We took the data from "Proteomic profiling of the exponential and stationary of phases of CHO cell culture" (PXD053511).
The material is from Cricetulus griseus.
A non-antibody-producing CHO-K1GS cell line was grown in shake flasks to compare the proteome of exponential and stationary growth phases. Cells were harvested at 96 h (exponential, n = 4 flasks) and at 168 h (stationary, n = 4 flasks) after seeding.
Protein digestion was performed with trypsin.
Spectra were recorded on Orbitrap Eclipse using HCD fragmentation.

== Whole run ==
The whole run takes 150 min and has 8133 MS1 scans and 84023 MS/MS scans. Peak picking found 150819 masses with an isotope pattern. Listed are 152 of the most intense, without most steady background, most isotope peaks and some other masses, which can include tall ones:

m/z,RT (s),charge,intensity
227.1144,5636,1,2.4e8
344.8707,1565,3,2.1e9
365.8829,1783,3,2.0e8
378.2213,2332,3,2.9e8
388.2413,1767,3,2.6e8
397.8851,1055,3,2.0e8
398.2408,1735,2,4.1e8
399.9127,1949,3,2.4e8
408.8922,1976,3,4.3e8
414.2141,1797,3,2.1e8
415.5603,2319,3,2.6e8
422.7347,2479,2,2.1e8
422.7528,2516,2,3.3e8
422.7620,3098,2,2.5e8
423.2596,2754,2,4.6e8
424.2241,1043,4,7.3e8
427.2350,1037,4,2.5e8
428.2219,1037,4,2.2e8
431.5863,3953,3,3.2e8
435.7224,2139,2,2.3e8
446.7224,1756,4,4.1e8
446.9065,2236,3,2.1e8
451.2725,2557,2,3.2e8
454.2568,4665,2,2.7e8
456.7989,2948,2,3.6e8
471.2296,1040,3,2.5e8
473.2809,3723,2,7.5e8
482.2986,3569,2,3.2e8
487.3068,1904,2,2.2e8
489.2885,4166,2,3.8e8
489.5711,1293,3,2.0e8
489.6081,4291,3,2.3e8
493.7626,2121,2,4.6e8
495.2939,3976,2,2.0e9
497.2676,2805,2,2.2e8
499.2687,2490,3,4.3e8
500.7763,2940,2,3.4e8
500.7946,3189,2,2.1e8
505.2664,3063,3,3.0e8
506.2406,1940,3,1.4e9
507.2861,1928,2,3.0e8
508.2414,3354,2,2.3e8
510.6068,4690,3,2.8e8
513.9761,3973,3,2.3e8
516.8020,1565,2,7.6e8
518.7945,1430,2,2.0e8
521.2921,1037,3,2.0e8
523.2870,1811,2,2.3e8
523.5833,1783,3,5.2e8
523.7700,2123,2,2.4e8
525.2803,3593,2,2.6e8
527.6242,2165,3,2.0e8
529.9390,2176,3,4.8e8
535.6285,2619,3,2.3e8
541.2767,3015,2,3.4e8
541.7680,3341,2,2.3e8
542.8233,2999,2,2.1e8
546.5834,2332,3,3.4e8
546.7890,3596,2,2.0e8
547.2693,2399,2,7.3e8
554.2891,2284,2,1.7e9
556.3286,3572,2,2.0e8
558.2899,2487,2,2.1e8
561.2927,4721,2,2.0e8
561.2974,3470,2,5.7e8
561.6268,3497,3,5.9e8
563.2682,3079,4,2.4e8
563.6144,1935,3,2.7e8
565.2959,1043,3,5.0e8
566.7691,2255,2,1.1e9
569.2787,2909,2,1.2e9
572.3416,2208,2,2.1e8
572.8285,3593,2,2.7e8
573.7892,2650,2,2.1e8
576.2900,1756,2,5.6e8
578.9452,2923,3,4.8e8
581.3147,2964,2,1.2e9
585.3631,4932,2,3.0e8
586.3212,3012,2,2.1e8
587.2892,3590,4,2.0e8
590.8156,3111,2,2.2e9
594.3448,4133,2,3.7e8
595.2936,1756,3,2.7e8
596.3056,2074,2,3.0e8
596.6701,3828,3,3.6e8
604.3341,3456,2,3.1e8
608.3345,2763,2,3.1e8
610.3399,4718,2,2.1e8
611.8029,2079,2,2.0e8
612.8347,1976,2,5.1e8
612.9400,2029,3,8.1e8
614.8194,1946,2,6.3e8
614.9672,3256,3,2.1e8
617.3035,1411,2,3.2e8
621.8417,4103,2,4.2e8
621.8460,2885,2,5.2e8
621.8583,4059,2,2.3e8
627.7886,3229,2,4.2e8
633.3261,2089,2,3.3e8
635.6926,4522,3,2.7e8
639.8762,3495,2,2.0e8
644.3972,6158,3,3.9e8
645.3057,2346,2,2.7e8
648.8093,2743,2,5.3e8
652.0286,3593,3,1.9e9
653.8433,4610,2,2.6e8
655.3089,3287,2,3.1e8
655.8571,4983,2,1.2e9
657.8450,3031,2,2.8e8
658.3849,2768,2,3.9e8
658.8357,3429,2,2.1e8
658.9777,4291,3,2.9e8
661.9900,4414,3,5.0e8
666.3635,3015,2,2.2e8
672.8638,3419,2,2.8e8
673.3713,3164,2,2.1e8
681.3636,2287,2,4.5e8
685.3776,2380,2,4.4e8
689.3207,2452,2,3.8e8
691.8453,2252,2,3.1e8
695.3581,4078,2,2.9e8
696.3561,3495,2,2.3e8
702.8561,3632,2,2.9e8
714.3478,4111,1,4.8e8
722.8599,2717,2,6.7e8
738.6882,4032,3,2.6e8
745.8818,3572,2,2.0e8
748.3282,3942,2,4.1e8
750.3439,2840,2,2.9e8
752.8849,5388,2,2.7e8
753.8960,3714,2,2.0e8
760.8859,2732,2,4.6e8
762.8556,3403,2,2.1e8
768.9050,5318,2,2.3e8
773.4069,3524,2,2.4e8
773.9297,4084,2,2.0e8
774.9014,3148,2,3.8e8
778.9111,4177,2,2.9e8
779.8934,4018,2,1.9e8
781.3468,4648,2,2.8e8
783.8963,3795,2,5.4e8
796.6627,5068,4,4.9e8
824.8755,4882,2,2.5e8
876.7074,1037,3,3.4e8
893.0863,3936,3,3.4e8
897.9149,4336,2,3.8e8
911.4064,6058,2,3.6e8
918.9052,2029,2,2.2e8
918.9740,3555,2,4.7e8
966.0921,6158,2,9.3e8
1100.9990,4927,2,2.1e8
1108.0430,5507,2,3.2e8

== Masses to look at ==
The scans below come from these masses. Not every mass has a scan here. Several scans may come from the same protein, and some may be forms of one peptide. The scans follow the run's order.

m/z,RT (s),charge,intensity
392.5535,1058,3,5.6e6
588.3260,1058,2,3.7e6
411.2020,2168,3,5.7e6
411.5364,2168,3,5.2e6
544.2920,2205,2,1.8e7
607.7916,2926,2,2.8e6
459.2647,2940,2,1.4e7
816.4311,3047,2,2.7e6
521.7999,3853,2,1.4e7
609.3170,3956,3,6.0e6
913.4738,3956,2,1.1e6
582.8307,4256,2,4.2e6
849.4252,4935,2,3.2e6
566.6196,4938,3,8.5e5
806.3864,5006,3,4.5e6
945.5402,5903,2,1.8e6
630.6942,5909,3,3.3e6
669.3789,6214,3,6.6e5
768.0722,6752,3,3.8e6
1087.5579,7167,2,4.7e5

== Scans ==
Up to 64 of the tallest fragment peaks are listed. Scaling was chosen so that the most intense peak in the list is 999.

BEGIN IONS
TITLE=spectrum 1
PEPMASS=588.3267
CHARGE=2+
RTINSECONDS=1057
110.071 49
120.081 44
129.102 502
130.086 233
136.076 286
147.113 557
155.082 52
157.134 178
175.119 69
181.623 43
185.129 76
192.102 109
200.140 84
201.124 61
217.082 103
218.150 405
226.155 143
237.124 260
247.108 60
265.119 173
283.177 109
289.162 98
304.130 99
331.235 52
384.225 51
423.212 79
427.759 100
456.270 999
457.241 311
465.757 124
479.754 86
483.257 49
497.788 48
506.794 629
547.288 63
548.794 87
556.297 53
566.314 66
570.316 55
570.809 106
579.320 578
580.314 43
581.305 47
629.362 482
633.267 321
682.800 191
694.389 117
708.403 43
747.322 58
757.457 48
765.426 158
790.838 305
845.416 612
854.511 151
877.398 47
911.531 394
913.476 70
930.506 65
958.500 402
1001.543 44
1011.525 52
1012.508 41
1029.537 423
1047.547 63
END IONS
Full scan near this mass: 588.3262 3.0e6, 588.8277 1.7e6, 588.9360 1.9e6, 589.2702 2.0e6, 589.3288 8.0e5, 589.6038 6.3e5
Assigned peaks: y1-H2O at 129.102 | y1-NH3 at 130.086 | Imm-Y at 136.076 | y1 at 147.113 | GP internal at 155.082 | LA-CO internal at 157.134 | LA internal at 185.129 | y2-H2O at 200.140 | y2-NH3 at 201.124 | y2 at 218.150 | PK internal at 226.155 | a2 at 237.124 | b2-H2O at 247.108 | b2 at 265.119 | GPK internal at 283.177 | b3-H2O at 304.130 | y3 at 331.235 | TGPK internal at 384.225 | b8 2+ at 423.212 | y8 2+ at 427.759 | y9 2+ at 456.270 | b9 2+ at 479.754 | PSNLA internal at 483.257 | y10-H2O 2+ at 497.788 | y10 2+ at 506.794 | b5 at 547.288 | prec-H2O 2+ at 579.320 | y6 at 629.362 | y7 at 757.457 | b8 at 845.416 | y8 at 854.511 | y9 at 911.531 | a9 at 930.506 | b9 at 958.500 | a10 at 1001.543 | b10-H2O at 1011.525 | b10-NH3 at 1012.508 | b10 at 1029.537
Rank 1: YTGPKPSNLAK (0.99)
Protein: UDP-glucuronosyltransferase (LOC100755423, A0A8C2L8W6)

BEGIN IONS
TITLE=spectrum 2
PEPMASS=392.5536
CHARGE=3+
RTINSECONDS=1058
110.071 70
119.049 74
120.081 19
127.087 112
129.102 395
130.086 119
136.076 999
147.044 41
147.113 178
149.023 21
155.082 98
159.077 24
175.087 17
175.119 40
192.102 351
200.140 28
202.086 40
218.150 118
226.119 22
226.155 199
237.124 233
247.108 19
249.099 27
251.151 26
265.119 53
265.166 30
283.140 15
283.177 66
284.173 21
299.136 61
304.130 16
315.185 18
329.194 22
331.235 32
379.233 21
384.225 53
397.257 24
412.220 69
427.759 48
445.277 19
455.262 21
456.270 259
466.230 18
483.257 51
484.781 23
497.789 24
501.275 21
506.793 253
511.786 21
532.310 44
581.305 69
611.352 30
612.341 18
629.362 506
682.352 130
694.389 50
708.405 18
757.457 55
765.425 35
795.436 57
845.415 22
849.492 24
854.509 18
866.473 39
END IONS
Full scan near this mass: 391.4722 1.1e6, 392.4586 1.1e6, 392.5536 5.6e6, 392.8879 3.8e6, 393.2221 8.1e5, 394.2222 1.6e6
Same neutral mass as scan 1, at another charge and at about the same time. The peaks in common include scan 1's y2, y3, y6, y7, y8, y8 2+, y9 2+ and y10 2+.
Assigned peaks: GP-CO internal at 127.087 | y1-H2O at 129.102 | y1-NH3 at 130.086 | Imm-Y at 136.076 | y1 at 147.113 | GP internal at 155.082 | TG internal at 159.077 | y2-H2O at 200.140 | y2 at 218.150 | PK internal at 226.155 | a2 at 237.124 | b2-H2O at 247.108 | b2 at 265.119 | GPK internal at 283.177 | PSN internal at 299.136 | b3-H2O at 304.130 | y6 2+ at 315.185 | y3 at 331.235 | y7 2+ at 379.233 | TGPK internal at 384.225 | PSNL internal at 412.220 | y8 2+ at 427.759 | y4 at 445.277 | y9 2+ at 456.270 | PSNLA internal at 483.257 | y10-H2O 2+ at 497.789 | y10 2+ at 506.793 | y5 at 532.310 | y6-H2O at 611.352 | y6-NH3 at 612.341 | y6 at 629.362 | y7 at 757.457 | b8 at 845.415 | y8 at 854.509
Rank 1: YTGPKPSNLAK (0.99)
Protein: UDP-glucuronosyltransferase (LOC100755423, A0A8C2L8W6)

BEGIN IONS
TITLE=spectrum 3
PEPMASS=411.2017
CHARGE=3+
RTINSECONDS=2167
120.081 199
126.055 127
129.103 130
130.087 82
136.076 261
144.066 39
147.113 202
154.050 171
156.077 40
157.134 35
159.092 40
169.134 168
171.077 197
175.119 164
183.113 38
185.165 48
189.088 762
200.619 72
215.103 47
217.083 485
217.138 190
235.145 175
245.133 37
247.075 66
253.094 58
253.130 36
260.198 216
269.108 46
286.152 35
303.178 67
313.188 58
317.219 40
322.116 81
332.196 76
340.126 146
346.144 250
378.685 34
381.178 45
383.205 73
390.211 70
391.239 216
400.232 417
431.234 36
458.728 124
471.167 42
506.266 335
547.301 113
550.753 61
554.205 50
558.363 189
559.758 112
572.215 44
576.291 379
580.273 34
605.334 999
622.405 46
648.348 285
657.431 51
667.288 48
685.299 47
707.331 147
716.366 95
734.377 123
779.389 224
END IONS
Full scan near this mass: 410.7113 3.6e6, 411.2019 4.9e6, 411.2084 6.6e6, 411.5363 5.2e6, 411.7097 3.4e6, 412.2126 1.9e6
Assigned peaks: Imm-F at 120.081 | y1 at 175.119 | b2-H2O at 183.113 | y3 2+ at 200.619 | y2-NH3 at 286.152 | y2 at 303.178 | SDH-H2O internal at 322.116 | SDH internal at 340.126 | y3-NH3 at 383.205 | y3 at 400.232 | y7 2+ at 458.728 | SDHM internal at 471.167 | y4 at 547.301 | y9-H2O 2+ at 550.753 | y9 2+ at 559.758 | y5 at 648.348 | b6-H2O at 667.288 | b6 at 685.299 | y6 at 779.389
Rank 1: LSDHMTFPQR (0.99)
Protein: UDP-glucuronosyltransferase (LOC100755423, A0A8C2L8W6)
Likely also present: SEVDMLK [z=2] - y1 at 147.113 | b2 at 217.083 | y2 at 260.198 | y3 at 391.239 | y4 at 506.266 | y5 at 605.334 | y6 at 734.377

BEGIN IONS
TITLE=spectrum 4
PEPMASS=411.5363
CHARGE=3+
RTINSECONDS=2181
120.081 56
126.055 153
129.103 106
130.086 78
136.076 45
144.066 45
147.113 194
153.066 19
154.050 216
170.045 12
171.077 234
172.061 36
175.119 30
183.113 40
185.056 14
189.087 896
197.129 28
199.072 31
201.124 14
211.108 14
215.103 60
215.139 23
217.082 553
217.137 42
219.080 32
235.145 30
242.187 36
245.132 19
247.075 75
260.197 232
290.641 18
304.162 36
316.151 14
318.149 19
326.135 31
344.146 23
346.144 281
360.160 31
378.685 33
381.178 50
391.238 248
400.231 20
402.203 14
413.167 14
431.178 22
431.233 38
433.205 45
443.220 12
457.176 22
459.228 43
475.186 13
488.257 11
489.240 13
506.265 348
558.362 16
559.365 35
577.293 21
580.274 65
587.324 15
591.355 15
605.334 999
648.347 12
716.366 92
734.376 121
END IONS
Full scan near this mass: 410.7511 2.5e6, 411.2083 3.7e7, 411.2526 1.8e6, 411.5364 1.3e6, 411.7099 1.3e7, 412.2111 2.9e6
Assigned peaks: no assignments
Rank 1: no peptide assigned

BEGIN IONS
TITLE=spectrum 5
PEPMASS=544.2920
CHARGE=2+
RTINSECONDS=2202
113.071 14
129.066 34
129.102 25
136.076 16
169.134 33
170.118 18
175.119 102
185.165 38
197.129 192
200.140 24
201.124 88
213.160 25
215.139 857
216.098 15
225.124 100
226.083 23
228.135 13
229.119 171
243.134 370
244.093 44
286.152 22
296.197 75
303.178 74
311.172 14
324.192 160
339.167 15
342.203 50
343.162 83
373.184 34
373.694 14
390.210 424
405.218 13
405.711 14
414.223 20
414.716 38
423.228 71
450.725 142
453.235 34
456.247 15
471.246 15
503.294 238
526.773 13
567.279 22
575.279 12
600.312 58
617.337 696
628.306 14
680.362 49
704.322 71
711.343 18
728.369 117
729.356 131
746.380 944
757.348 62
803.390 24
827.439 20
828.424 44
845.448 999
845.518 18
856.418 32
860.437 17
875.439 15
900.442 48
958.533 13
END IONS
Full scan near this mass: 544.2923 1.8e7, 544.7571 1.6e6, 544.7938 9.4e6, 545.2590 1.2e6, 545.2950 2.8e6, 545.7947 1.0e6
Assigned peaks: y1 at 175.119 | IV-CO internal at 185.165 | NL-CO internal at 200.140 | LS internal at 201.124 | IV internal at 213.160 | a2 at 215.139 | SQ internal at 216.098 | b2-H2O at 225.124 | EN-H2O internal at 226.083 | NL internal at 228.135 | VE internal at 229.119 | b2 at 243.134 | EN internal at 244.093 | y2-NH3 at 286.152 | y2 at 303.178 | b3-H2O at 324.192 | b3 at 342.203 | VEN internal at 343.162 | y3-NH3 at 373.184 | y6 2+ at 373.694 | y3 at 390.210 | y7-H2O 2+ at 414.223 | y7-NH3 2+ at 414.716 | y7 2+ at 423.228 | b4-H2O at 453.235 | IVEN internal at 456.247 | b4 at 471.246 | y4 at 503.294 | b5-H2O at 567.279 | y5-NH3 at 600.312 | y5 at 617.337 | b6-H2O at 680.362 | y6-H2O at 728.369 | y6-NH3 at 729.356 | y6 at 746.380 | y7-H2O at 827.439 | y7-NH3 at 828.424 | y7 at 845.448 | y8 at 958.533
Rank 1: EIVENLSQR (0.99)
Protein: UDP-glucuronosyltransferase (LOC100755423, A0A8C2L8W6)

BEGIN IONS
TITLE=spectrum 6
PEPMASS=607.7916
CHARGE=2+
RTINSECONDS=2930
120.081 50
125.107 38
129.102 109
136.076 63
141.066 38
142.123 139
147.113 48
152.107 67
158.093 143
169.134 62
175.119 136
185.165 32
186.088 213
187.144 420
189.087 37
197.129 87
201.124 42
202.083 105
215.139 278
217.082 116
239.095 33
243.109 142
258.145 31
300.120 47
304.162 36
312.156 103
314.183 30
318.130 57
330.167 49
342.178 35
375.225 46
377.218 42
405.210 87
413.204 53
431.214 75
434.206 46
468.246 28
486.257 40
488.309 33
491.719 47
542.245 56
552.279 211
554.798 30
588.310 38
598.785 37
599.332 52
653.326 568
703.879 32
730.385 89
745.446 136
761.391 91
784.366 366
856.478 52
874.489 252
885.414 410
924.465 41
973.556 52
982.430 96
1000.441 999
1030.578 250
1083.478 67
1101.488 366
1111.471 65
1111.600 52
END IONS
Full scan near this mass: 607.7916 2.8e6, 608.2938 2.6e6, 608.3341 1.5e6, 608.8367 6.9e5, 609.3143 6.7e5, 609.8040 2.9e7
Assigned peaks: Imm-F at 120.081 | y1-NH3 at 158.093 | y1 at 175.119 | a2 at 187.144 | TD-CO internal at 189.087 | b2-H2O at 197.129 | b2 at 215.139 | TD internal at 217.082 | TDT-H2O internal at 300.120 | y2 at 304.162 | b3-H2O at 312.156 | TDT internal at 318.130 | b3 at 330.167 | y3 at 405.210 | b4-H2O at 413.204 | b4 at 431.214 | y7-H2O 2+ at 434.206 | y8-H2O 2+ at 491.719 | y9-H2O 2+ at 542.245 | y4 at 552.279 | prec-H2O 2+ at 598.785 | y5 at 653.326 | y6 at 784.366 | y7 at 885.414 | y8-H2O at 982.430 | y8 at 1000.441 | y9-H2O at 1083.478 | y9 at 1101.488
Rank 1: LTDTMTFTER (0.99)
Protein: a variant or close relative of UDP-glucuronosyltransferase (LOC100755423, A0A8C2L8W6)
Likely also present: NAGVEGSLIVEK [z=2] - y1 at 147.113 | b2 at 186.088 | b3 at 243.109 | b4 at 342.178 | y3 at 375.225 | y4 at 488.309 | y7 at 745.446 | y8 at 874.489 | y9 at 973.556 | y10 at 1030.578

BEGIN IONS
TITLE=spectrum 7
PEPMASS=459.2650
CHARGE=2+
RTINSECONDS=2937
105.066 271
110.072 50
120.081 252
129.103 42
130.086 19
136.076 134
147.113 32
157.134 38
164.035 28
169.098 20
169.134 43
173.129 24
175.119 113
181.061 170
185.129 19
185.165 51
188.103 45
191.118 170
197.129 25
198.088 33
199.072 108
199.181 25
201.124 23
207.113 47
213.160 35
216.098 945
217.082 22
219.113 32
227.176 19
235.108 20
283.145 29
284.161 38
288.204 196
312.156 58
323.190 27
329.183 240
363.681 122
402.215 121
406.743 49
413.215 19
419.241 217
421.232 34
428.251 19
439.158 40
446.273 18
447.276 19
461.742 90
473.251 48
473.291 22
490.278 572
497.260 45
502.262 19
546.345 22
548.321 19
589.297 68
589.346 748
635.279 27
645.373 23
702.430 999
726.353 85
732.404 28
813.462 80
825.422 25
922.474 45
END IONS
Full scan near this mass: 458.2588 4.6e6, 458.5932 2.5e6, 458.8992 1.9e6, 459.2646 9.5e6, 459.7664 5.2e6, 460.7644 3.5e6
Assigned peaks: Imm-F at 120.081 | AP internal at 169.098 | y1 at 175.119 | LV-CO internal at 185.165 | a2 at 188.103 | b2-H2O at 198.088 | b2-NH3 at 199.072 | LV internal at 213.160 | b2 at 216.098 | b3-NH3 at 312.156 | b3 at 329.183 | y3-NH3 at 402.215 | y3 at 419.241 | b4 at 428.251 | y4-NH3 at 473.251 | y4 at 490.278 | y5 at 589.346 | y6 at 702.430 | y7-NH3 at 813.462
Rank 1: SQLVAPFR (0.99)
Protein: UDP-glucuronosyltransferase (LOC100755423, A0A8C2L8W6)
Likely also present: AFYAPVHADDLR [z=3] - b2 at 219.113 | y2 at 288.204 | y5 at 589.297 | y6 at 726.353 | y7 at 825.422 | y8 at 922.474

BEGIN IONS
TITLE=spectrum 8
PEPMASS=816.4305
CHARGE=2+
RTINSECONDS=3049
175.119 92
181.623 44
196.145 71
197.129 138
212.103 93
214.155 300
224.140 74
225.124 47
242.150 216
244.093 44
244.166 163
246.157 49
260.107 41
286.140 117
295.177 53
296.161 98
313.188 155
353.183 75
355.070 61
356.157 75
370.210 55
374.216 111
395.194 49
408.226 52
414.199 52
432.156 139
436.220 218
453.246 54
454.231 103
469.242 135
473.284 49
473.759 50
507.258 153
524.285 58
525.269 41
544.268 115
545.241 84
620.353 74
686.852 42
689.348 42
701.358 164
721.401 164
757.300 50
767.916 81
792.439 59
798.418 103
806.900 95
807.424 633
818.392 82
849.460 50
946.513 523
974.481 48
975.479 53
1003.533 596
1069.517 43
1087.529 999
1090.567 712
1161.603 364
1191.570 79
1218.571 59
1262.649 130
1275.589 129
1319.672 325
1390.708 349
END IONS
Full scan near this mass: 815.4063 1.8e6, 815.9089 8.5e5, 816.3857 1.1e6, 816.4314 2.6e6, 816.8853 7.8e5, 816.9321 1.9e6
Assigned peaks: y1 at 175.119 | GPG internal at 212.103 | a2 at 214.155 | b2-H2O at 224.140 | b2-NH3 at 225.124 | b2 at 242.150 | y2 at 246.157 | b3-H2O at 295.177 | b3-NH3 at 296.161 | b3 at 313.188 | b4-NH3 at 353.183 | b4 at 370.210 | y3 at 374.216 | b5-H2O at 453.246 | b5-NH3 at 454.231 | y4 at 473.284 | y9 2+ at 473.759 | b6-H2O at 524.285 | b6-NH3 at 525.269 | y5 at 620.353 | y15-H2O 2+ at 686.852 | y6 at 721.401 | y7 at 792.439 | prec-H2O 2+ at 807.424 | y8 at 849.460 | y9 at 946.513 | y10 at 1003.533 | y11 at 1090.567 | y12 at 1161.603 | y13 at 1262.649 | y14 at 1319.672 | y15 at 1390.708
Rank 1: QLAGTASGPGATFVQAR (0.99)
Protein: Ceroid-lipofuscinosis neuronal protein 6 isoform X2 (Cln6, A0A8C2M8N9)

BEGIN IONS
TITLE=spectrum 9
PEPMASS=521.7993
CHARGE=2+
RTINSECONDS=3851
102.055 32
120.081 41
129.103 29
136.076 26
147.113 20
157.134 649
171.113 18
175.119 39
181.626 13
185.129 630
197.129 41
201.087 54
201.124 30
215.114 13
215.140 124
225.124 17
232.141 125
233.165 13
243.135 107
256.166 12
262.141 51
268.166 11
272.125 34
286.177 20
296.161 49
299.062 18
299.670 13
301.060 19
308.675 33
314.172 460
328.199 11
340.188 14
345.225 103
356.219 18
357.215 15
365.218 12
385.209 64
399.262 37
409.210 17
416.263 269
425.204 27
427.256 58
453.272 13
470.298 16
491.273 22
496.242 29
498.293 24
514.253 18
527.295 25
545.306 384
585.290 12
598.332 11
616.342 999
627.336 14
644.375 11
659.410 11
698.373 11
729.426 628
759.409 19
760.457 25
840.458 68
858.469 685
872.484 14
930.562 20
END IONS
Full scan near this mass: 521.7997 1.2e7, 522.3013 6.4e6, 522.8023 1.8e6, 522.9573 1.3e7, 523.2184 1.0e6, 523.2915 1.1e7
Assigned peaks: Imm-E at 102.055 | a2 at 157.134 | LG internal at 171.113 | y1 at 175.119 | b2 at 185.129 | AE internal at 201.087 | y2-NH3 at 215.114 | LE-CO internal at 215.140 | LE-H2O internal at 225.124 | y2 at 232.141 | LE internal at 243.135 | AEA internal at 272.125 | a3 at 286.177 | b3-H2O at 296.161 | y6-H2O 2+ at 299.670 | y6 2+ at 308.675 | b3 at 314.172 | y3-NH3 at 328.199 | y3 at 345.225 | LEI internal at 356.219 | y7 2+ at 365.218 | IAEA internal at 385.209 | a4 at 399.262 | y4 at 416.263 | b4 at 427.256 | a5 at 470.298 | b5 at 498.293 | y5-H2O at 527.295 | y5 at 545.306 | y6-H2O at 598.332 | y6 at 616.342 | b6 at 627.336 | b7 at 698.373 | y7 at 729.426 | y8-H2O at 840.458 | y8 at 858.469
Rank 1: ALEIAEALGR (0.99)
Protein: UDP-glucuronosyltransferase (LOC100755423, A0A8C2L8W6)

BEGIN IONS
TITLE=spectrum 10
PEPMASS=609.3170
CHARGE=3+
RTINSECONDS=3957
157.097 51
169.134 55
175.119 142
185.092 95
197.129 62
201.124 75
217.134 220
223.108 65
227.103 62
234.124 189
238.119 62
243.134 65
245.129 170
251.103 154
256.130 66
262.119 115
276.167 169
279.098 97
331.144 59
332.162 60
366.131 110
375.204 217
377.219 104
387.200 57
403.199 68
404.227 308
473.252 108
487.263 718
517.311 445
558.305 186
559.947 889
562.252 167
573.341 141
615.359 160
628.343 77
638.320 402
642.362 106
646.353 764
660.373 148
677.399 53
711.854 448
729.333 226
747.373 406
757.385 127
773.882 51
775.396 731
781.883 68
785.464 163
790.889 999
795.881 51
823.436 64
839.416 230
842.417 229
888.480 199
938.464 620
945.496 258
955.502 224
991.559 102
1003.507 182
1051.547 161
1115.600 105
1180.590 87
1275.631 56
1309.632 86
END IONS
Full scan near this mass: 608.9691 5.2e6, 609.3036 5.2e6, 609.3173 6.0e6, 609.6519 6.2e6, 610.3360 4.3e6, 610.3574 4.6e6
Assigned peaks: y1 at 175.119 | y2 at 276.167 | SYD internal at 366.131 | b3 at 377.219 | y3-NH3 at 387.200 | y3 at 404.227 | y4 at 517.311 | PVSYD internal at 562.252 | b5 at 573.341 | y5-H2O at 628.343 | b6-H2O at 642.362 | y5 at 646.353 | b6 at 660.373 | y6-H2O at 757.385 | y6 at 775.396 | b7 at 823.436 | y7 at 888.480 | b8 at 938.464 | y8 at 1003.507 | b9 at 1051.547 | b10 at 1180.590 | b11 at 1309.632
Rank 1: KTFPVSYDLEELQTR (0.99)
Protein: UDP-glucuronosyltransferase (LOC100755423, A0A8C2L8W6)
Likely also present: FPSAFC(+57.02)GIC(+57.02)GLKPTGGR [z=3] - b2 at 245.129 | b3 at 332.162 | b4 at 403.199 | y5 at 487.263 | y6 at 615.359 | y8 at 785.464 | y9 at 945.496 | y11 at 1115.600 | y12 at 1275.631

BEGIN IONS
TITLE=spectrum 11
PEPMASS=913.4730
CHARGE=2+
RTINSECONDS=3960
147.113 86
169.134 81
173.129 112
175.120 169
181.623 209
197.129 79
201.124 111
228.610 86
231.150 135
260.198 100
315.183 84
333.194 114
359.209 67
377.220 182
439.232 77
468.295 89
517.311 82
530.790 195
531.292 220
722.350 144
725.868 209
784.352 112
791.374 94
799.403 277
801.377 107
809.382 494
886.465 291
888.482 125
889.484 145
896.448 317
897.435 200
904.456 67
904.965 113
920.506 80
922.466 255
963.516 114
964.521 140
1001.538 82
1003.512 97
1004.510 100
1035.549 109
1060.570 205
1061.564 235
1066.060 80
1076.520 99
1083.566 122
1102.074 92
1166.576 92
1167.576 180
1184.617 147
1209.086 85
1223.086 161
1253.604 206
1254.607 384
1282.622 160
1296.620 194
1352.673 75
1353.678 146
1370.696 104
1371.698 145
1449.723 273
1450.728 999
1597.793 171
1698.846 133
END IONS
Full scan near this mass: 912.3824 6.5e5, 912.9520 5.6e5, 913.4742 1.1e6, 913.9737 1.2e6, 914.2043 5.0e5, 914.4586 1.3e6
Same neutral mass as scan 10, at another charge and at about the same time. Recurring here: that scan's b3, y1, y4, y7 and y8.
Assigned peaks: y1 at 175.120 | b3-H2O at 359.209 | b3 at 377.220 | y4 at 517.311 | y7 at 888.482 | prec-NH3 2+ at 904.965 | y8 at 1003.512 | y8 13C at 1004.510 | y9 at 1166.576 | y10 at 1253.604 | y11 at 1352.673 | y12 at 1449.723
Rank 1: KTFPVSYDLEELQTR (0.90)
Protein: UDP-glucuronosyltransferase (LOC100755423, A0A8C2L8W6)

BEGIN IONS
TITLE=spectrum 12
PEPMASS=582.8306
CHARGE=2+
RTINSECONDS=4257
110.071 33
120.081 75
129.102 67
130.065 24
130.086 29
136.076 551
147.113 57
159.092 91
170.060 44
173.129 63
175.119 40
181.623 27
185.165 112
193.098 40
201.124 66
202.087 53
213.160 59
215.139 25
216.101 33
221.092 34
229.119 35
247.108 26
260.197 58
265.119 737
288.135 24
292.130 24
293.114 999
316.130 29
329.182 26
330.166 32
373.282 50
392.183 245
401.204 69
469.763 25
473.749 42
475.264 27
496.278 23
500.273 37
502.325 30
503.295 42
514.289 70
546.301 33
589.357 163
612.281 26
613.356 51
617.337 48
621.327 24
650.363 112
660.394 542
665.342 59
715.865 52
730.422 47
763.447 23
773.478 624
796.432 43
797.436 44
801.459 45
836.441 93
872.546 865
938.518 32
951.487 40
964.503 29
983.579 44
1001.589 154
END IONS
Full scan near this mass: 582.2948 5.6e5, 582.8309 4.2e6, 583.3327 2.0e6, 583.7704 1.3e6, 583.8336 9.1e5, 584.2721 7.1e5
Assigned peaks: y1-H2O at 129.102 | y1-NH3 at 130.086 | Imm-Y at 136.076 | y1 at 147.113 | VI-CO internal at 185.165 | VI internal at 213.160 | EV internal at 229.119 | y2 at 260.197 | a2 at 265.119 | b2 at 293.114 | SEL internal at 330.166 | y3 at 373.282 | b3 at 392.183 | IASE internal at 401.204 | y4 at 502.325 | y5 at 589.357 | y6 at 660.394 | y7 at 773.478 | y8 at 872.546 | y9-H2O at 983.579 | y9 at 1001.589
Rank 1: YEVIASELLK (0.99)
Protein: UDP-glucuronosyltransferase (LOC100755423, A0A8C2L8W6)
Likely also present: SLQWFGATVR [z=2] - y1 at 175.119 | b2 at 201.124 | b3 at 329.182 | y5 at 503.295 | y6 at 650.363 | y7 at 836.441 | y8 at 964.503

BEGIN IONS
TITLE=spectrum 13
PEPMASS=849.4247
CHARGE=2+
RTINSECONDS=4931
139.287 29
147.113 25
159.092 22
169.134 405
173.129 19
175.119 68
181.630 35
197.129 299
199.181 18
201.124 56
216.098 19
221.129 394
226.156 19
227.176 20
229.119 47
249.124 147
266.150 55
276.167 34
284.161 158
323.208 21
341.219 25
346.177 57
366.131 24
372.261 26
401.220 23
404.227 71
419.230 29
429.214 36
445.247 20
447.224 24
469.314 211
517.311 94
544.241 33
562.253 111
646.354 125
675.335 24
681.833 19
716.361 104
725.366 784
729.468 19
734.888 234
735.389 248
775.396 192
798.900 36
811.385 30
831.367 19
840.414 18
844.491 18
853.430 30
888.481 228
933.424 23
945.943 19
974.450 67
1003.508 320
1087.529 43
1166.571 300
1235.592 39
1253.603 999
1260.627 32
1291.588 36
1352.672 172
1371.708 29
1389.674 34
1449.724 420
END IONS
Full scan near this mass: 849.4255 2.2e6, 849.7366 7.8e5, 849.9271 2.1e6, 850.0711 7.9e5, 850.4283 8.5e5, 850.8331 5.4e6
Compared with scan 10, the neutral mass is about 128.09 Da lighter. Recurring here: scan 10's y1, y2, y3, y4, y5, y6, y7 and y8. Moved by the same mass: that scan's b3 to 249.124 (b2 here), b5 to 445.247 (b4 here).
Assigned peaks: PV-CO internal at 169.134 | y1 at 175.119 | PV internal at 197.129 | DL-CO internal at 201.124 | a2 at 221.129 | DL internal at 229.119 | b2 at 249.124 | PVS-H2O internal at 266.150 | y2 at 276.167 | PVS internal at 284.161 | b3 at 346.177 | SYD internal at 366.131 | y3 at 404.227 | b4 at 445.247 | PVSY internal at 447.224 | y4 at 517.311 | PVSYD internal at 562.253 | y5 at 646.354 | PVSYDL internal at 675.335 | y12-H2O 2+ at 716.361 | y12 2+ at 725.366 | y6 at 775.396 | y13 2+ at 798.900 | prec-H2O 2+ at 840.414 | y7 at 888.481 | y8 at 1003.508 | y9 at 1166.571 | y10-H2O at 1235.592 | y10 at 1253.603 | y11 at 1352.672 | y12 at 1449.724
Rank 1: TFPVSYDLEELQTR (0.99)
Protein: UDP-glucuronosyltransferase (LOC100755423, A0A8C2L8W6)

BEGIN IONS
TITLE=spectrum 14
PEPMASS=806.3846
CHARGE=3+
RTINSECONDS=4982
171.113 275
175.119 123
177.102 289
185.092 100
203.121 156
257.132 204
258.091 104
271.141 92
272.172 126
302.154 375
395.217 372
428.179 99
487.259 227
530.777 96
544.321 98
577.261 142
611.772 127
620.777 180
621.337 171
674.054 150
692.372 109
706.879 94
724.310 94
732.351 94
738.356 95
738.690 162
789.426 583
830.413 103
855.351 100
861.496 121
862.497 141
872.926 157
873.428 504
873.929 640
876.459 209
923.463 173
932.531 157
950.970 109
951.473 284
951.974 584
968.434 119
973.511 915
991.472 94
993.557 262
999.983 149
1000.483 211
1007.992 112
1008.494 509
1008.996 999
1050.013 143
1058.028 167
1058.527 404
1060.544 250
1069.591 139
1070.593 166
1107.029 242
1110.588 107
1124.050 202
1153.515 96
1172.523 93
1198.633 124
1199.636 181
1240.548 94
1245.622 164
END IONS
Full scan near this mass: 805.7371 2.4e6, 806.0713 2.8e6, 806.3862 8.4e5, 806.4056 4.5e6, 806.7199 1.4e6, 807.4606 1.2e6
Assigned peaks: y1 at 175.119 | a2 at 177.102 | y2 at 272.172 | b3 at 302.154 | y7 2+ at 395.217 | y9 2+ at 487.259 | y10 2+ at 530.777 | y5 at 621.337 | y6 at 692.372 | PC(+57.02)SLEH internal at 724.310 | y20 3+ at 738.356 | y20 3+ 13C at 738.690 | y7 at 789.426 | y8 at 876.459 | y9 at 973.511 | y10 at 1060.544 | y20 2+ at 1107.029 | b10 at 1172.523 | y12 at 1245.622
Rank 1: GFPC(+57.02)SLEHMLGQSPSPASYVPR (0.99)
Protein: UDP-glucuronosyltransferase (LOC100755423, A0A8C2L8W6)

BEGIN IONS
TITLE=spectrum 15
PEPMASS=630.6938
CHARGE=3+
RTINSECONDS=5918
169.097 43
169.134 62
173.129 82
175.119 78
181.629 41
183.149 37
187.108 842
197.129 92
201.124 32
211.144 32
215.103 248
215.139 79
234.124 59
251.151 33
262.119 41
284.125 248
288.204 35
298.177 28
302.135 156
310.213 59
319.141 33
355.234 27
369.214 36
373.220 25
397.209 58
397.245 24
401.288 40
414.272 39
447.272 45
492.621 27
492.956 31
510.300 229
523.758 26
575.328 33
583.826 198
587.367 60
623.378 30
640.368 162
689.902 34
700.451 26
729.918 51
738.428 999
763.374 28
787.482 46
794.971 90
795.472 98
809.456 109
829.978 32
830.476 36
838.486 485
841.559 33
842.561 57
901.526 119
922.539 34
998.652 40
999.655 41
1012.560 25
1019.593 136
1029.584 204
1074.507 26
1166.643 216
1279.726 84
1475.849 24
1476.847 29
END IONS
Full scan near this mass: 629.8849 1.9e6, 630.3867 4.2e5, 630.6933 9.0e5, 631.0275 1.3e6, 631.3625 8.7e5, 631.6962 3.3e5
Assigned peaks: PV-CO internal at 169.134 | SL-CO internal at 173.129 | y1 at 175.119 | LP-CO internal at 183.149 | a2 at 187.108 | PV internal at 197.129 | SL internal at 201.124 | LP internal at 211.144 | b2 at 215.103 | LH internal at 251.151 | b3-H2O at 284.125 | y2 at 288.204 | SLP internal at 298.177 | b3 at 302.135 | LPV internal at 310.213 | b4-H2O at 397.209 | VSLP internal at 397.245 | y3 at 401.288 | PVLH internal at 447.272 | PVLHQ internal at 575.328 | y9 2+ at 583.826 | y4 at 587.367 | y10 2+ at 640.368 | y11 2+ at 689.902 | y5 at 700.451 | y12-NH3 2+ at 729.918 | y12 2+ at 738.428 | y6 at 787.482 | y13 2+ at 794.971 | y13 2+ 13C at 795.472 | y14-NH3 2+ at 829.978 | y14-NH3 2+ 13C at 830.476 | y14 2+ at 838.486 | y7 at 901.526 | y8-NH3 at 1012.560 | y8 at 1029.584 | y9 at 1166.643 | y10 at 1279.726 | y12 at 1475.849 | y12 13C at 1476.847
Rank 1: DVSLPVLHQNSLWLLR (0.99)
Protein: UDP-glucuronosyltransferase (LOC100755423, A0A8C2L8W6)

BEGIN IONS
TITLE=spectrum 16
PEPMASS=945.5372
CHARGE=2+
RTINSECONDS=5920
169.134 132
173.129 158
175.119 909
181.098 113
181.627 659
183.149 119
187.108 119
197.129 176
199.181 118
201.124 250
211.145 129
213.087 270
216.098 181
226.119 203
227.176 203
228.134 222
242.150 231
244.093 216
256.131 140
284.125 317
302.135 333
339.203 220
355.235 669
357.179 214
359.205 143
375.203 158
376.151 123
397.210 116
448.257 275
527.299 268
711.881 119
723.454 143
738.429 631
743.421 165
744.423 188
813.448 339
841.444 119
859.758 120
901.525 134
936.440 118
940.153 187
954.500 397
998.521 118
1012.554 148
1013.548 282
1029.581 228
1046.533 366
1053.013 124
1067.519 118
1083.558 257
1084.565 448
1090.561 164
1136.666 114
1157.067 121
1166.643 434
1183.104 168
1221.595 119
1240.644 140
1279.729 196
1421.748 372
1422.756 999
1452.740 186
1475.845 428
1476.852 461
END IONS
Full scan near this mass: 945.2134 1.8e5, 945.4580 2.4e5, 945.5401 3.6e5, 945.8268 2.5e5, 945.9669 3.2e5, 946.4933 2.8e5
The same neutral mass as scan 15, at another charge and at about the same time. Shared peaks include scan 15's b3, y1, y7, y8, y9, y10, y12 and y12 2+.
Assigned peaks: y1 at 175.119 | a2 at 187.108 | b3-H2O at 284.125 | b3 at 302.135 | b4-H2O at 397.210 | y12 2+ at 738.429 | y7 at 901.525 | y8-NH3 at 1012.554 | y8 at 1029.581 | y9 at 1166.643 | y10 at 1279.729 | y12 at 1475.845 | y12 13C at 1476.852
Rank 1: DVSLPVLHQNSLWLLR (0.90)
Protein: UDP-glucuronosyltransferase (LOC100755423, A0A8C2L8W6)
Likely also present: LIQIPQLPENPPNFLR [z=2] - b2 at 227.176 | b3 at 355.235 | y6 at 743.421 | y9 at 1083.558 | y12 at 1421.748

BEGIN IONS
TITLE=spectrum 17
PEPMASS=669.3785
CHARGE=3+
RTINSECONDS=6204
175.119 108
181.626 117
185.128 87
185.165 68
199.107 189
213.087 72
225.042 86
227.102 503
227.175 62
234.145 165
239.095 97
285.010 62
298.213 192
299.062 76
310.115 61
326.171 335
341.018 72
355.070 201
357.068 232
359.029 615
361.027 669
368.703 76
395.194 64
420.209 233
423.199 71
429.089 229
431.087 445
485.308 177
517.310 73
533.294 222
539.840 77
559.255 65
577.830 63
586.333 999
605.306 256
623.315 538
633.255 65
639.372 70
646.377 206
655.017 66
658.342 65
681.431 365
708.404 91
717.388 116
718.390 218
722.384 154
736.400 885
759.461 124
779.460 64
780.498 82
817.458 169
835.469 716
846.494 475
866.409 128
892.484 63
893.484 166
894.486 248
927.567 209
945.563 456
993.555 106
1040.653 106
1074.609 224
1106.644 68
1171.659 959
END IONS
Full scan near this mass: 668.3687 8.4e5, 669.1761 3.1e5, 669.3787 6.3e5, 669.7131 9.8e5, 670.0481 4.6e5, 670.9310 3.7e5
Assigned peaks: PE-CO internal at 199.107 | PE internal at 227.102 | LL internal at 227.175 | y2 at 234.145 | b3 at 310.115 | VPE internal at 326.171 | b7 2+ at 368.703 | y4 at 420.209 | b4 at 423.199 | y5 at 533.294 | y11 2+ at 586.333 | b6-H2O at 605.306 | b6 at 623.315 | PEVSLL internal at 639.372 | y6 at 646.377 | a7 at 708.404 | b7-H2O at 718.390 | b7 at 736.400 | y7 at 759.461 | b8-H2O at 817.458 | b8 at 835.469 | y8 at 846.494 | y9 at 945.563 | y10 at 1074.609 | y11 at 1171.659
Rank 1: GHDITVLVPEVSLLLGESK (0.99)
Protein: UDP-glucuronosyltransferase (LOC100755423, A0A8C2L8W6)

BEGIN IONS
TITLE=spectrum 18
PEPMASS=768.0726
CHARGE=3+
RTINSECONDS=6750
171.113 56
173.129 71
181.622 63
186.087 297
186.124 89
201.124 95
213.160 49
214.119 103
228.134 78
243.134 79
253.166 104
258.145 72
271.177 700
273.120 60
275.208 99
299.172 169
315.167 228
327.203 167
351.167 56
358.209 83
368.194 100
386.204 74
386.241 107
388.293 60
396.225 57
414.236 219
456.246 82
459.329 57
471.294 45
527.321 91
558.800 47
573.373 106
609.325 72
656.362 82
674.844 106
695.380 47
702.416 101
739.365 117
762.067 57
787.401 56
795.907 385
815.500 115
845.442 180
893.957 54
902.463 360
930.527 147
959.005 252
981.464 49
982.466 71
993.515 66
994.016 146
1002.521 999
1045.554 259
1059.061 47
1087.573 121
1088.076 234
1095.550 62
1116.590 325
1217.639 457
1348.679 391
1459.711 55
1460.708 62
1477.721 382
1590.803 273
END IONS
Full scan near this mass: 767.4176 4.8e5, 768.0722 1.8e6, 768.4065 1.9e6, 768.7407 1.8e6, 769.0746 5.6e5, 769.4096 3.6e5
Assigned peaks: GI internal at 171.113 | IS-CO internal at 173.129 | b3 at 186.087 | NV-CO internal at 186.124 | IS internal at 201.124 | VL internal at 213.160 | NV internal at 214.119 | LN internal at 228.134 | LE internal at 243.134 | GIS internal at 258.145 | a4 at 271.177 | y2 at 275.208 | b4 at 299.172 | SLN internal at 315.167 | LNV internal at 327.203 | a5 at 358.209 | b5-H2O at 368.194 | b5 at 386.204 | y3 at 388.293 | SLNV internal at 414.236 | NVLE internal at 456.246 | y4 at 459.329 | y10 2+ at 558.800 | y5 at 573.373 | y11 2+ at 609.325 | y12 2+ at 674.844 | b8-NH3 at 695.380 | y6 at 702.416 | y13 2+ at 739.365 | prec-H2O 3+ at 762.067 | y14-NH3 2+ at 787.401 | y14 2+ at 795.907 | y7 at 815.500 | y15 2+ at 845.442 | y16-NH3 2+ at 893.957 | y16 2+ at 902.463 | y8 at 930.527 | y17 2+ at 959.005 | y18-H2O 2+ at 993.515 | y18-NH3 2+ at 994.016 | y18 2+ at 1002.521 | y9 at 1045.554 | y19 2+ at 1059.061 | y20 2+ at 1087.573 | y20 2+ 13C at 1088.076 | y10 at 1116.590 | y11 at 1217.639 | y12 at 1348.679 | y13-H2O at 1459.711 | y13-NH3 at 1460.708 | y13 at 1477.721 | y14 at 1590.803
Rank 1: GAGISLNVLEMTADDLENALKK (0.99)
Protein: UDP-glucuronosyltransferase (LOC100755423, A0A8C2L8W6)

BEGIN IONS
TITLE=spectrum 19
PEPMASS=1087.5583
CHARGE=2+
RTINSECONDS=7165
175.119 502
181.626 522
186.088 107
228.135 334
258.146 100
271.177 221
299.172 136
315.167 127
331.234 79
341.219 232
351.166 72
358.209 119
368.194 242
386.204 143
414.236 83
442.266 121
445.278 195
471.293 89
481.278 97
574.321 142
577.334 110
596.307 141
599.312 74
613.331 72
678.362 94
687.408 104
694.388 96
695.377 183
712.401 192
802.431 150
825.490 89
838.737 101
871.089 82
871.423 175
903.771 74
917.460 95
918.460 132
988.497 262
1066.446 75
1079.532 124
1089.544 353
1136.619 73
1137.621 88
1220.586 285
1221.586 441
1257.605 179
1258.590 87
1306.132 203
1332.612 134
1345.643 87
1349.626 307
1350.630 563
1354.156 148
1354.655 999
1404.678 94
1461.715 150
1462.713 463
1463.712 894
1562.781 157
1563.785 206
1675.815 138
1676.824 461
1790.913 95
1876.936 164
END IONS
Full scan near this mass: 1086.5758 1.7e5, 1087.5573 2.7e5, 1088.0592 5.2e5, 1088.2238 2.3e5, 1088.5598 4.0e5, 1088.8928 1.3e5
Compared with scan 18, the neutral mass is about 128.09 Da lighter. The peaks in common include scan 18's b3, b4 and b5. Moved by the same mass: that scan's y4 to 331.234 (y3 here), y5 to 445.278 (y4 here), y6 to 574.321 (y5 here), y7 to 687.408 (y6 here), y8 to 802.431 (y7 here).
Assigned peaks: b3 at 186.088 | LN internal at 228.135 | GIS internal at 258.146 | a4 at 271.177 | b4 at 299.172 | SLN internal at 315.167 | y3 at 331.234 | a5 at 358.209 | b5-H2O at 368.194 | b5 at 386.204 | SLNV internal at 414.236 | y4 at 445.278 | b6-H2O at 481.278 | y5 at 574.321 | b7-NH3 at 596.307 | b7 at 613.331 | y6 at 687.408 | b8-H2O at 694.388 | b8-NH3 at 695.377 | b8 at 712.401 | y7 at 802.431 | b9 at 825.490 | y8 at 917.460 | y9 at 988.497 | y10 at 1089.544 | y11 at 1220.586 | y12-NH3 at 1332.612 | y12 at 1349.626 | y13 at 1462.713 | y15 at 1675.815
Rank 1: GAGISLNVLEMTADDLENALK (0.99)
Protein: UDP-glucuronosyltransferase (LOC100755423, A0A8C2L8W6)

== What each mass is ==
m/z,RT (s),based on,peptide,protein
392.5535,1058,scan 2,YTGPKPSNLAK,UDP-glucuronosyltransferase (A0A8C2L8W6)
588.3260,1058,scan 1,YTGPKPSNLAK,UDP-glucuronosyltransferase (A0A8C2L8W6)
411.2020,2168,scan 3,LSDHMTFPQR,UDP-glucuronosyltransferase (A0A8C2L8W6)
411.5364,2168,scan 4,unknown,-
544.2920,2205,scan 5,EIVENLSQR,UDP-glucuronosyltransferase (A0A8C2L8W6)
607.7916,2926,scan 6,LTDTMTFTER,a variant or close relative of UDP-glucuronosyltransferase (A0A8C2L8W6)
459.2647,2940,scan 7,SQLVAPFR,UDP-glucuronosyltransferase (A0A8C2L8W6)
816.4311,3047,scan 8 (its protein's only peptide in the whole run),QLAGTASGPGATFVQAR,Cln6 (rests on one peptide)
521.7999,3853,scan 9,ALEIAEALGR,UDP-glucuronosyltransferase (A0A8C2L8W6)
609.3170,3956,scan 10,KTFPVSYDLEELQTR,UDP-glucuronosyltransferase (A0A8C2L8W6)
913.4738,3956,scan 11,KTFPVSYDLEELQTR,UDP-glucuronosyltransferase (A0A8C2L8W6)
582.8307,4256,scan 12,YEVIASELLK,UDP-glucuronosyltransferase (A0A8C2L8W6)
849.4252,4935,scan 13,TFPVSYDLEELQTR,UDP-glucuronosyltransferase (A0A8C2L8W6)
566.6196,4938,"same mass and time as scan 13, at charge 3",TFPVSYDLEELQTR,UDP-glucuronosyltransferase (A0A8C2L8W6)
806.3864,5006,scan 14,GFPC(+57.02)SLEHMLGQSPSPASYVPR,UDP-glucuronosyltransferase (A0A8C2L8W6)
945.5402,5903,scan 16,DVSLPVLHQNSLWLLR,UDP-glucuronosyltransferase (A0A8C2L8W6)
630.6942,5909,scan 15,DVSLPVLHQNSLWLLR,UDP-glucuronosyltransferase (A0A8C2L8W6)
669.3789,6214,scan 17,GHDITVLVPEVSLLLGESK,UDP-glucuronosyltransferase (A0A8C2L8W6)
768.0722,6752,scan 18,GAGISLNVLEMTADDLENALKK,UDP-glucuronosyltransferase (A0A8C2L8W6)
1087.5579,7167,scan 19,GAGISLNVLEMTADDLENALK,UDP-glucuronosyltransferase (A0A8C2L8W6)

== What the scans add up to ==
- Scans 1, 2, 3, 5, 6, 7, 9, 10, 11, 12, 13, 14, 15, 16, 17, 18 and 19: 14 peptides of UDP-glucuronosyltransferase (LOC100755423, A0A8C2L8W6) or of its close relatives.